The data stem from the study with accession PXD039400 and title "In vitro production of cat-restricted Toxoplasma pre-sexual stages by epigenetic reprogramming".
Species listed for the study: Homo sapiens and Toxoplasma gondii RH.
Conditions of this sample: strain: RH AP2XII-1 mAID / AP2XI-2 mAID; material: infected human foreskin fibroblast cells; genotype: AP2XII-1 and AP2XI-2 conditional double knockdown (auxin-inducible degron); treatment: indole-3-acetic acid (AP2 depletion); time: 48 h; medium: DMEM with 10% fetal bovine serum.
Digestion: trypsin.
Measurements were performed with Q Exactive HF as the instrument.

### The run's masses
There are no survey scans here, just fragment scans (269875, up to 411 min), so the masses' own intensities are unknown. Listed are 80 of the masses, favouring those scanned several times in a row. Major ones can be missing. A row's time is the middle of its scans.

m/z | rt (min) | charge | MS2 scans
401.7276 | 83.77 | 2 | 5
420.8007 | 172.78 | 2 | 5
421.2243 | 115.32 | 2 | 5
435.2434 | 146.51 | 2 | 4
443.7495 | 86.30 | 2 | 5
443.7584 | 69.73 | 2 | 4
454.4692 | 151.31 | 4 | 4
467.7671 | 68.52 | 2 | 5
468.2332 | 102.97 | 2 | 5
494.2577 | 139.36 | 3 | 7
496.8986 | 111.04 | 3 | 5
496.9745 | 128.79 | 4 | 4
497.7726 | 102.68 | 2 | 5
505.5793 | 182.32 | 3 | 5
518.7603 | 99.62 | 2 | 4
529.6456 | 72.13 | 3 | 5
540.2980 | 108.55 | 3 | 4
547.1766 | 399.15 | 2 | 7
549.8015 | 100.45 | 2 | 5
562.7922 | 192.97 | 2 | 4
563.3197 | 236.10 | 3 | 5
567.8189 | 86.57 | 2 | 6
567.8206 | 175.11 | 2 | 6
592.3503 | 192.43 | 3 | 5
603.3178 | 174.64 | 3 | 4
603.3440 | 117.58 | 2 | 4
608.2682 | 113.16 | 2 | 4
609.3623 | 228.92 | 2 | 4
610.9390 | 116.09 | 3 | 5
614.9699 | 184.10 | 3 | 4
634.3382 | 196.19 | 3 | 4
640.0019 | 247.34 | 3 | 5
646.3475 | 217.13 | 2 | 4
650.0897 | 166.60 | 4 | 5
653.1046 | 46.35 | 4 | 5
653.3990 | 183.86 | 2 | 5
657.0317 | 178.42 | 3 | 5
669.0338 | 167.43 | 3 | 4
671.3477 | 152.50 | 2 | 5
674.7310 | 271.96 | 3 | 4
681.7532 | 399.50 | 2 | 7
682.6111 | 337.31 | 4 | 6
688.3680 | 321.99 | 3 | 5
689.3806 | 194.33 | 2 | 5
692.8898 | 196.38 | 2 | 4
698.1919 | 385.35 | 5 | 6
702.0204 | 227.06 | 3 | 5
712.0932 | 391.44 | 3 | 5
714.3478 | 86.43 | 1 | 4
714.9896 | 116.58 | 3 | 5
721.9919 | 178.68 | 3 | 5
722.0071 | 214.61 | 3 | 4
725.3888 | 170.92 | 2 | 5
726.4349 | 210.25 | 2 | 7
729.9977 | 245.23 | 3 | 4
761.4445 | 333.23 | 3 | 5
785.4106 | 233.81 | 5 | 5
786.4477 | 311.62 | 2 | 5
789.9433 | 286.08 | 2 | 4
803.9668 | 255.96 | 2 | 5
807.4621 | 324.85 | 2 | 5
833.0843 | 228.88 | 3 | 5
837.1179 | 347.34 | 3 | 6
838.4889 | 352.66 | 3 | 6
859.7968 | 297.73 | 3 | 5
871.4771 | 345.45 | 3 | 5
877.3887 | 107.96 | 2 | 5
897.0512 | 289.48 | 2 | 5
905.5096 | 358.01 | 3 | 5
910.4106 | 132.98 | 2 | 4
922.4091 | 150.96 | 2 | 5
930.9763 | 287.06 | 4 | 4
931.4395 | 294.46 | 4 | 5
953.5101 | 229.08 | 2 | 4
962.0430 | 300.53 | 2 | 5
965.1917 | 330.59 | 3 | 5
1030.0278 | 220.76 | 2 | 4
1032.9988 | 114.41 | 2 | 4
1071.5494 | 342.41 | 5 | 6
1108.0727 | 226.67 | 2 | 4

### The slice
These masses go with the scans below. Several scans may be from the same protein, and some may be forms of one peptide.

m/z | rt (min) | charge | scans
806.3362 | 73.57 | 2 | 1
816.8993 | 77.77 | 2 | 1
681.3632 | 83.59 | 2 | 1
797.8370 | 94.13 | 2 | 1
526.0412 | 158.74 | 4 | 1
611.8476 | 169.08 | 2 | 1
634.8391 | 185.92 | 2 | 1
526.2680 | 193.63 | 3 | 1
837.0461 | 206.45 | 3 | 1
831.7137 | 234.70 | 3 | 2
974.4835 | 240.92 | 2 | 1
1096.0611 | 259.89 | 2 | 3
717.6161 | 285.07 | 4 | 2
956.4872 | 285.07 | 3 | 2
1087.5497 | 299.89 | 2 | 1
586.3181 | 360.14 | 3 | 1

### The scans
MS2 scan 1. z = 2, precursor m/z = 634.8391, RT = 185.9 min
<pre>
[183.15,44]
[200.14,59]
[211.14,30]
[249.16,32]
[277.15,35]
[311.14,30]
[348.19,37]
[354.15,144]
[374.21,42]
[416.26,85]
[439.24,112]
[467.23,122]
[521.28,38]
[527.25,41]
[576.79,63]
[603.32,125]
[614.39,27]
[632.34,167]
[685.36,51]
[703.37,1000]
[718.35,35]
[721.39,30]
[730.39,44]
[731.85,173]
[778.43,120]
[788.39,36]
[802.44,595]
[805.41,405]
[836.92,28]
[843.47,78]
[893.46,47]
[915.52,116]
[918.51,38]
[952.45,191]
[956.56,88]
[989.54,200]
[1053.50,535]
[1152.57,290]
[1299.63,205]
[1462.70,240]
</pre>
Marked peaks:
y4: 416.26
y6 +TD: 632.34
y7 +A: 703.37
y8 +V: 802.44
y9 +L: 915.52
b3 +C[Pyro-carbamidomethyl]PI: 354.15
b4 +L: 467.23
y7-H2O: 685.36
a4: 439.24
Assignment: C[Pyro-carbamidomethyl]PILVATDVAAR
How sure: 40%
From: RNA helicase (TGRH88_045830, A0A7J6K0M8, Toxoplasma gondii), if the peptide is right

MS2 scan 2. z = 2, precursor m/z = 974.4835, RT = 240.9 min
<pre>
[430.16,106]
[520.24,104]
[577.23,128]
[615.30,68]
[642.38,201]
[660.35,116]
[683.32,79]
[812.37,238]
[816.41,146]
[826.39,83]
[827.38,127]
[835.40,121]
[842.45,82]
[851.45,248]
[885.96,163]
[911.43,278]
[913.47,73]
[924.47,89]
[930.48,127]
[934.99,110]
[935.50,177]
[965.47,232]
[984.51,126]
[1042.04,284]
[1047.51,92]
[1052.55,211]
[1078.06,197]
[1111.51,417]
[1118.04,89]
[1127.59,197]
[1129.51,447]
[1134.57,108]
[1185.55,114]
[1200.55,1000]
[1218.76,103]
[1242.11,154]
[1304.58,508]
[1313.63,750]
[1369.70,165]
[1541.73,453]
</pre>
Marked peaks:
y10: 1047.51
b11: 1127.59
b13 +GE: 1313.63
b15 +VE: 1541.73
precursor-NH3²⁺: 965.47
Assignment: TLLDVGGDEARGEVESGDK selected as M+1
How sure: 35%
From: Uncharacterized protein (BN1205_060300, A0A0F7V6V0, Toxoplasma gondii), if the peptide is right

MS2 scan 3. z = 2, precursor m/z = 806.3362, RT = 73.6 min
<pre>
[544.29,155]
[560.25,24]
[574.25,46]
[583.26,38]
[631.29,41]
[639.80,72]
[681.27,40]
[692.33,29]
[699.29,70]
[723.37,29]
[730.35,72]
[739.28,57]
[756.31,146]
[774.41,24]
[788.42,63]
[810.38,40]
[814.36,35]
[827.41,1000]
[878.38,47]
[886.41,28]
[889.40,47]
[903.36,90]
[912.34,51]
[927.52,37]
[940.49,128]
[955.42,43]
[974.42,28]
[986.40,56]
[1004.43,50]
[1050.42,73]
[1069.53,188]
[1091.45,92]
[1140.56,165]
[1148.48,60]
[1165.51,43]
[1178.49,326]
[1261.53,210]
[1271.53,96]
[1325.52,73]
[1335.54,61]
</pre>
Marked peaks:
y8: 889.40
y9 +D: 1004.43
y10 +S: 1091.45
y11 +S: 1178.49
y12 +M[Oxidation]: 1325.52
b8: 878.38
b13: 1335.54
y9-H2O: 986.40
y12-CH4SO: 1261.53
b13-CH4SO: 1271.53
Assignment: DAVM[Oxidation]SSDRPGGMDAW selected as M+1
How sure: 99%
From: RNA helicase (TGRH88_045830, A0A7J6K0M8, Toxoplasma gondii)

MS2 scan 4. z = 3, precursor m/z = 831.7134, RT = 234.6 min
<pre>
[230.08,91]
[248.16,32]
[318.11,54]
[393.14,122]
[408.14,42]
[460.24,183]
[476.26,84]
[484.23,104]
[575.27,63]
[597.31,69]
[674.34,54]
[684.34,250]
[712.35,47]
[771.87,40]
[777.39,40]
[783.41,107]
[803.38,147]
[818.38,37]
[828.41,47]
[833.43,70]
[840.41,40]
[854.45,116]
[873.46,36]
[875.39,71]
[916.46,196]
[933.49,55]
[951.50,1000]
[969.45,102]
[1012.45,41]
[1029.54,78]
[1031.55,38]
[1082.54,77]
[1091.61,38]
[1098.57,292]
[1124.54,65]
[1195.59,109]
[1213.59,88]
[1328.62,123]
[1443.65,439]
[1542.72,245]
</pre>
Marked peaks:
y4: 484.23
y5 +I: 597.31
y6 +S: 684.34
y7 +V: 783.41
y8 +A: 854.45
y9 +P: 951.50
y9²⁺: 476.26
y10 +F: 1098.57
y11 +D: 1213.59
y12 +D: 1328.62
y13 +D: 1443.65
y14 +V: 1542.72
y14²⁺: 771.87
y15²⁺ +L: 828.41
b3 +ADM: 318.11
y9-H2O: 933.49
y11-H2O: 1195.59
internal-EDY: 408.14
Assignment: ADMIEDYLVDDDFPAVSIHGDR
How sure: 99%
From: RNA helicase (TGRH88_045830, A0A7J6K0M8, Toxoplasma gondii)
Likely co-fragmented peptide: DNYVPEVSALDQEIIEVDPDTK, 3+, precursor 830.41. Ions: b2 230.08, y2 248.16, b3 393.14, y4 460.24, y5 575.27, y6 674.34, y7 803.38, y8 916.46, y9 1029.54

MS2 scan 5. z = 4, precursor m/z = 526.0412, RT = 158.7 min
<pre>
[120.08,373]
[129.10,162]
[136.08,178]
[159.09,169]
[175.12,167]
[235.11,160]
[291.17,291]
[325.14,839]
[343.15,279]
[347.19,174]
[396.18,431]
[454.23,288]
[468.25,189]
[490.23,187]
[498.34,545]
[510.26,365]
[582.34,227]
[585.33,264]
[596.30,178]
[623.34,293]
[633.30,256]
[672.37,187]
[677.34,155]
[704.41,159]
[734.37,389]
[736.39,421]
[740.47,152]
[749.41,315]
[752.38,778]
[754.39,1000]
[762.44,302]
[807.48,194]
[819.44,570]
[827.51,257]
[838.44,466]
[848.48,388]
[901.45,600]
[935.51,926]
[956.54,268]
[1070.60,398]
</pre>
Marked peaks:
y1 +R: 175.12
y4 +PIL: 498.34
y6 +NK: 740.47
y7 +S: 827.51
y8 +E: 956.54
y9 +N: 1070.60
y10²⁺ +V: 585.33
immonium F: 120.08
Assignment: AGNLGLATSFVNESNKPILR
How sure: 90%
From: RNA helicase (TGRH88_045830, A0A7J6K0M8, Toxoplasma gondii)

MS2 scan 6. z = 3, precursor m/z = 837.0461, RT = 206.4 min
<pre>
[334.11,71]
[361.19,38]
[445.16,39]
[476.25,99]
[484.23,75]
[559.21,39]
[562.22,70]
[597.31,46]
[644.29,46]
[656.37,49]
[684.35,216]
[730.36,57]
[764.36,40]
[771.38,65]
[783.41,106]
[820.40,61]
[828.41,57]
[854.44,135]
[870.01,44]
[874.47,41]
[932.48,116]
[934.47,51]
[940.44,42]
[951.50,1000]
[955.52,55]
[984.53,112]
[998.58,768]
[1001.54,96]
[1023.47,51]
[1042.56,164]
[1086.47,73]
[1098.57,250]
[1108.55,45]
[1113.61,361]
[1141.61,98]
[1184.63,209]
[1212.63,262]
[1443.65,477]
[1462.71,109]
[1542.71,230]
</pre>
Relative to scan 4, this peptide measures about 16.00 Da heavier. Recurring here: scan 4's y7, y8, y9, y9²⁺, y10, y13, y14 and y15²⁺. Moved by the same mass: scan 4's b3 to 334.11.
Marked peaks:
y4: 484.23
y5 +I: 597.31
y6 +S: 684.35
y7 +V: 783.41
y8 +A: 854.44
y9 +P: 951.50
y9²⁺: 476.25
y10 +F: 1098.57
y13 +DDD: 1443.65
y14 +V: 1542.71
y15²⁺ +L: 828.41
b3 +ADM[Oxidation]: 334.11
y9-NH3: 934.47
y18-NH3²⁺: 1023.47
Assignment: ADM[Oxidation]IEDYLVDDDFPAVSIHGDR
How sure: 99%
From: RNA helicase (TGRH88_045830, A0A7J6K0M8, Toxoplasma gondii)

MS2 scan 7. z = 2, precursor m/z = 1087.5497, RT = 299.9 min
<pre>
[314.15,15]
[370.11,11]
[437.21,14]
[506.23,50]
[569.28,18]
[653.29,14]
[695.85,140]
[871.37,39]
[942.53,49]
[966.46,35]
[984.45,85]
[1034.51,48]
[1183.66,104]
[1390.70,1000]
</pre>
Marked peaks:
y8: 871.37
y9 +L: 984.45
y13: 1390.70
y13²⁺: 695.85
b4: 437.21
y9-H2O: 966.46
b5-H2O: 506.23
b6-H2O: 653.29
Assignment: [Gln->pyro-Glu]-QDIPSFLPPLVLSC[Carbamidomethyl]TSSSSR
How sure: 60%
From: RNA helicase (TGRH88_045830, A0A7J6K0M8, Toxoplasma gondii), if the peptide is right

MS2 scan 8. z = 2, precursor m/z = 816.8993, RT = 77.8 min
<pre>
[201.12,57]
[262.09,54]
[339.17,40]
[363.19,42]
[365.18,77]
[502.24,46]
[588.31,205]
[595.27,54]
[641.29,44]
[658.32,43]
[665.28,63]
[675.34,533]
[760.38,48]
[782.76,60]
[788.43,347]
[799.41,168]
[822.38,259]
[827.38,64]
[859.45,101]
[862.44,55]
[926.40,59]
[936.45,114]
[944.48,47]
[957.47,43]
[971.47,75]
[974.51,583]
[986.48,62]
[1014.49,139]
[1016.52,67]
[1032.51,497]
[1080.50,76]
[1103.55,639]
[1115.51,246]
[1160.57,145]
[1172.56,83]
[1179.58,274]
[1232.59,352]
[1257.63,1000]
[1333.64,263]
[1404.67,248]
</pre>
Marked peaks:
y5: 588.31
y6 +S: 675.34
y7 +I: 788.43
y8 +W: 974.51
y9 +E: 1103.55
y10 +E: 1232.59
y11 +T: 1333.64
y12 +A: 1404.67
y6-NH3: 658.32
b6-H2O: 641.29
a2: 201.12
Assignment: EVATEEWISPQSTR
How sure: 99%
From: Transmembrane protein (BN1205_098500, B6K931, Toxoplasma gondii)

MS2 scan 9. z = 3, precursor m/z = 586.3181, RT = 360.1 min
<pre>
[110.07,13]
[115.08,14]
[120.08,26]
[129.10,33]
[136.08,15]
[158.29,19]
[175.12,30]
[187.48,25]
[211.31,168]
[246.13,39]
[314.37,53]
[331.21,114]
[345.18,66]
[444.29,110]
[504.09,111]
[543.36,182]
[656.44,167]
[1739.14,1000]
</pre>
Marked peaks:
y1 +R: 175.12
y3 +GV: 331.21
y4 +L: 444.29
y5 +V: 543.36
y6 +L: 656.44
Assignment: SEEDAEDVLLLVLGVR
How sure: 90%
From: Uncharacterized protein (BN1205_060300, A0A0F7V6V0, Toxoplasma gondii)

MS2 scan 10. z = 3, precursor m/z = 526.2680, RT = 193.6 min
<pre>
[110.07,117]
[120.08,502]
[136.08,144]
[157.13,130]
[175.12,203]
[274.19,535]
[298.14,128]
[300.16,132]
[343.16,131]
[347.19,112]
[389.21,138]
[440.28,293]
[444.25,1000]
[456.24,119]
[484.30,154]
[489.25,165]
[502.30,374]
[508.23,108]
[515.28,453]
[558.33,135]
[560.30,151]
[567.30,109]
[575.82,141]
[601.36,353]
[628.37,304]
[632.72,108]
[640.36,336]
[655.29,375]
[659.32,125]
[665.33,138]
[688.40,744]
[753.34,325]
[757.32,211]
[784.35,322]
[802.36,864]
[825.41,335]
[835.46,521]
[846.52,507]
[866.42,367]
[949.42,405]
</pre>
Marked peaks:
y3 +AEK: 347.19
y4 +P: 444.25
y5 +A: 515.28
y6 +L: 628.37
b6: 655.29
b7 +F: 802.36
b8 +F: 949.42
y10-NH3²⁺: 567.30
b7-H2O: 784.35
internal-PAE: 298.14
immonium H: 110.07
immonium F: 120.08
Assignment: GMHTLDFFLAPAEK
How sure: 90%
From: ACR, COG2135 domain-containing protein (BN1205_000860, B6KHR7, Toxoplasma gondii)

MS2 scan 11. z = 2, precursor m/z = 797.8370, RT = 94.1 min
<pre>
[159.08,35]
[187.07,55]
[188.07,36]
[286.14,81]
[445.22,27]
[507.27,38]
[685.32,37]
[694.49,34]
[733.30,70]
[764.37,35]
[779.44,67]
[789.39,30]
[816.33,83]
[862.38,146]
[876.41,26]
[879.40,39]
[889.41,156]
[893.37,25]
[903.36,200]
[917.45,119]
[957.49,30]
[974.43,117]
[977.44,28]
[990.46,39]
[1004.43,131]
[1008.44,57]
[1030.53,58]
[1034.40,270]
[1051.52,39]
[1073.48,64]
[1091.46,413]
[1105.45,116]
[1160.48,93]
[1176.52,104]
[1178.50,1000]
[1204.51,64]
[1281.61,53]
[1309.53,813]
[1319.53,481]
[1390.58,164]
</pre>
Marked peaks:
y7: 733.30
y8 +R: 889.41
y9 +D: 1004.43
y10 +S: 1091.46
y11 +S: 1178.50
y12 +M: 1309.53
b2 +DA: 187.07
b3 +V: 286.14
b8: 862.38
b11 +PGG: 1073.48
b12 +M: 1204.51
b13 +D: 1319.53
b14 +A: 1390.58
y11-H2O: 1160.48
a12: 1176.52
Assignment: DAVMSSDRPGGMDAW
How sure: 99%
From: RNA helicase (TGRH88_045830, A0A7J6K0M8, Toxoplasma gondii)

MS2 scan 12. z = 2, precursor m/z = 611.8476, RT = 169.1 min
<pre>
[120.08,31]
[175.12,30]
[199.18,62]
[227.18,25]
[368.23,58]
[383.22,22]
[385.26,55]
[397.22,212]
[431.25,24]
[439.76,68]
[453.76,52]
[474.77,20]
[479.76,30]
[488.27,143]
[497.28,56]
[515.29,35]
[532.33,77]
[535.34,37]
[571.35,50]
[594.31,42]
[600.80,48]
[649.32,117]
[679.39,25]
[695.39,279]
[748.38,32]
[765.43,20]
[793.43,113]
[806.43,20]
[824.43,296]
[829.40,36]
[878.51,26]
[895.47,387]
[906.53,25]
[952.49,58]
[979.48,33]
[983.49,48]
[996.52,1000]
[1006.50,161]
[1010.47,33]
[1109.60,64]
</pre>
Marked peaks:
y1 +R: 175.12
y3 +PL: 385.26
y4 +F: 532.33
y5 +Y: 695.39
y6 +E: 824.43
y7 +A: 895.47
y8 +T: 996.52
y9 +L: 1109.60
b2 +LL: 227.18
y3-NH3: 368.23
y4-NH3: 515.29
y6-H2O: 806.43
a2: 199.18
immonium F: 120.08
Assignment: LLTAEYFPLR
How sure: 99%
From: Transmembrane protein (BN1205_098500, B6K931, Toxoplasma gondii)

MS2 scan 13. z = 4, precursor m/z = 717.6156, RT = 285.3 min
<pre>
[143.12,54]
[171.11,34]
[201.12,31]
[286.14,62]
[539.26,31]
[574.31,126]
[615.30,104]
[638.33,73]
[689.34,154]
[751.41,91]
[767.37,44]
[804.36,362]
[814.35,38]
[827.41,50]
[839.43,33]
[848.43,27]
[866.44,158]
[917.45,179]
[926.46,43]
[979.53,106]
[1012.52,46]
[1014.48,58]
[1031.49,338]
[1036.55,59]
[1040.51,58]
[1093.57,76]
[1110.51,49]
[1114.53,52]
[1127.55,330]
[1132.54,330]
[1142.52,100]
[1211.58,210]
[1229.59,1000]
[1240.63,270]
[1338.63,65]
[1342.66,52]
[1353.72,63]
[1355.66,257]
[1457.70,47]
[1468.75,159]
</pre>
Marked peaks:
y4: 574.31
y5 +D: 689.34
y6 +D: 804.36
y7 +I: 917.45
y8 +N: 1031.49
y9 +T: 1132.54
y10 +P: 1229.59
y10²⁺: 615.30
y12 +DL: 1457.70
b2 +GL: 171.11
b3 +D: 286.14
b10: 1036.55
y9-H2O: 1114.53
y10-H2O: 1211.58
a2: 143.12
internal-IS: 201.12
Assignment: GLDISNVTHVINFDLPTNIDDYVHR
How sure: 99%
From: RNA helicase (TGRH88_045830, A0A7J6K0M8, Toxoplasma gondii)

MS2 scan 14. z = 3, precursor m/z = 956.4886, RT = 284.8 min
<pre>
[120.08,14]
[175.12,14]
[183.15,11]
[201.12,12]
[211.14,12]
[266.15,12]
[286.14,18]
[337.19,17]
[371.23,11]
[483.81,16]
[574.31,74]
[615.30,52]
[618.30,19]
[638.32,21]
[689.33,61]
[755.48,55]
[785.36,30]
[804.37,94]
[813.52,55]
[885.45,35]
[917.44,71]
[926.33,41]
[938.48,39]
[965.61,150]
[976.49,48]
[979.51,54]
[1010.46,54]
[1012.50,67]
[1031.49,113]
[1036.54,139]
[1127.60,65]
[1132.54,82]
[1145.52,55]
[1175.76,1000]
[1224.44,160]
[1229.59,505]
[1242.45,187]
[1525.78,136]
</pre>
Same neutral mass as scan 13, in a different charge state. The peaks in common include scan 13's y4, y5, y6, y7, y8, y9, y10 and y10²⁺.
Marked peaks:
y1 +R: 175.12
y4 +YVH: 574.31
y5 +D: 689.33
y6 +D: 804.37
y7 +I: 917.44
y8 +N: 1031.49
y9 +T: 1132.54
y10 +P: 1229.59
y10²⁺: 615.30
b3 +GLD: 286.14
b10: 1036.54
b14: 1525.78
immonium F: 120.08
Assignment: GLDISNVTHVINFDLPTNIDDYVHR
How sure: 90%
From: RNA helicase (TGRH88_045830, A0A7J6K0M8, Toxoplasma gondii)

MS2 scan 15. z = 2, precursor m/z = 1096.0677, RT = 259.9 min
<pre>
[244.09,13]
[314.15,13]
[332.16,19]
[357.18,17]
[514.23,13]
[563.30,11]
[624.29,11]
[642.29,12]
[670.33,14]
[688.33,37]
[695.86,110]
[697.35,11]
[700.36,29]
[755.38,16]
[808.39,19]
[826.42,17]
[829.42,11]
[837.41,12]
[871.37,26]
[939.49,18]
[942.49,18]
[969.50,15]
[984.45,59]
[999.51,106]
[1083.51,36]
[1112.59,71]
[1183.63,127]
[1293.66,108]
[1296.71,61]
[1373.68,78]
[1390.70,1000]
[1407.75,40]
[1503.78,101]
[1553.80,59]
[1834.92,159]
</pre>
Marked peaks:
y6: 624.29
y8 +SC[Carbamidomethyl]: 871.37
y9 +L: 984.45
y10 +V: 1083.51
y12 +PL: 1293.66
y13 +P: 1390.70
y13²⁺: 695.86
y14 +L: 1503.78
y17 +PSF: 1834.92
b2 +QD: 244.09
b3 +I: 357.18
b6 +PSF: 688.33
y3-NH3: 332.16
y13-NH3: 1373.68
b6-H2O: 670.33
Assignment: QDIPSFLPPLVLSC[Carbamidomethyl]TSSSSR
How sure: 90%
From: RNA helicase (TGRH88_045830, A0A7J6K0M8, Toxoplasma gondii)

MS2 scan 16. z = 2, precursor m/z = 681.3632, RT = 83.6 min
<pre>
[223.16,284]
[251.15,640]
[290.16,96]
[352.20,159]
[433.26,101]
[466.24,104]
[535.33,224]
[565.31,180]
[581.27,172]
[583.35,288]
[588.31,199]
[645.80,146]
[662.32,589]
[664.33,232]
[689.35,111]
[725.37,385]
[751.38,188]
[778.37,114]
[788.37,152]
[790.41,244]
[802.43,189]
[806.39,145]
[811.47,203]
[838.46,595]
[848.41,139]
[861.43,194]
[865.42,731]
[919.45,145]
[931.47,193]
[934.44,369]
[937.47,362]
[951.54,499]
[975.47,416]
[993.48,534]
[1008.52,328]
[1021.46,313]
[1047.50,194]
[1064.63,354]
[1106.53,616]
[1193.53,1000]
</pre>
Marked peaks:
y3 +QYR: 466.24
y4 +D: 581.27
y6 +AV: 751.38
y7 +N: 865.42
y8 +Q: 993.48
y5-H2O: 662.32
y8-H2O: 975.47
Assignment: LAALQNAVDQYR
How sure: 90%
From: Uncharacterized protein (BN1205_060300, A0A0F7V6V0, Toxoplasma gondii)

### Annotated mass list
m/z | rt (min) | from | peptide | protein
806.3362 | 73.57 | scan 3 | DAVM[Oxidation]SSDRPGGMDAW selected as M+1 | RNA helicase (A0A7J6K0M8)
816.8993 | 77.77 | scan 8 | EVATEEWISPQSTR | Transmembrane protein (B6K931)
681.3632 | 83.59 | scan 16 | LAALQNAVDQYR | Uncharacterized protein (A0A0F7V6V0)
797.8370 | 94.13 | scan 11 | DAVMSSDRPGGMDAW | RNA helicase (A0A7J6K0M8)
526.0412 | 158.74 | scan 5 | AGNLGLATSFVNESNKPILR | RNA helicase (A0A7J6K0M8)
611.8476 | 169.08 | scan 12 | LLTAEYFPLR | Transmembrane protein (B6K931)
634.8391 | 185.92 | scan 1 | C[Pyro-carbamidomethyl]PILVATDVAAR (only a guess) | RNA helicase (A0A7J6K0M8), if the peptide is right
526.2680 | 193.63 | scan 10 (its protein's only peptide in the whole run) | GMHTLDFFLAPAEK | ACR, COG2135 domain-containing protein (B6KHR7) (rests on one peptide)
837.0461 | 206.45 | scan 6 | ADM[Oxidation]IEDYLVDDDFPAVSIHGDR | RNA helicase (A0A7J6K0M8)
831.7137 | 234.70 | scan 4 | ADMIEDYLVDDDFPAVSIHGDR | RNA helicase (A0A7J6K0M8)
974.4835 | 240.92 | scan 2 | TLLDVGGDEARGEVESGDK selected as M+1 (only a guess) | Uncharacterized protein (A0A0F7V6V0), if the peptide is right
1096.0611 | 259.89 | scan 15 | QDIPSFLPPLVLSC[Carbamidomethyl]TSSSSR | RNA helicase (A0A7J6K0M8)
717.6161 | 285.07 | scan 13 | GLDISNVTHVINFDLPTNIDDYVHR | RNA helicase (A0A7J6K0M8)
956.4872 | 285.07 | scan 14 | GLDISNVTHVINFDLPTNIDDYVHR | RNA helicase (A0A7J6K0M8)
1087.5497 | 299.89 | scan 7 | [Gln->pyro-Glu]-QDIPSFLPPLVLSC[Carbamidomethyl]TSSSSR (uncertain) | RNA helicase (A0A7J6K0M8), if the peptide is right
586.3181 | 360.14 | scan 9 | SEEDAEDVLLLVLGVR | Uncharacterized protein (A0A0F7V6V0)

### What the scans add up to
- Scans 3, 4, 5, 6, 11, 13, 14 and 15: 5 peptides of RNA helicase (TGRH88_045830, A0A7J6K0M8, Toxoplasma gondii). These scans cover residues 524-545, 574-598, 605-624, 635-654 and 720-734 of its 734 residues. Scans 1 and 7 may belong here too.
- Scans 8 and 12: 2 peptides of Transmembrane protein (BN1205_098500, B6K931, Toxoplasma gondii). These scans cover residues 75-88 and 107-116 of its 309 residues.
- Scans 9 and 16: 2 peptides of Uncharacterized protein (BN1205_060300, A0A0F7V6V0, Toxoplasma gondii). These scans cover residues 863-878 and 5791-5802 of its 6016 residues. Scan 2 may belong here too.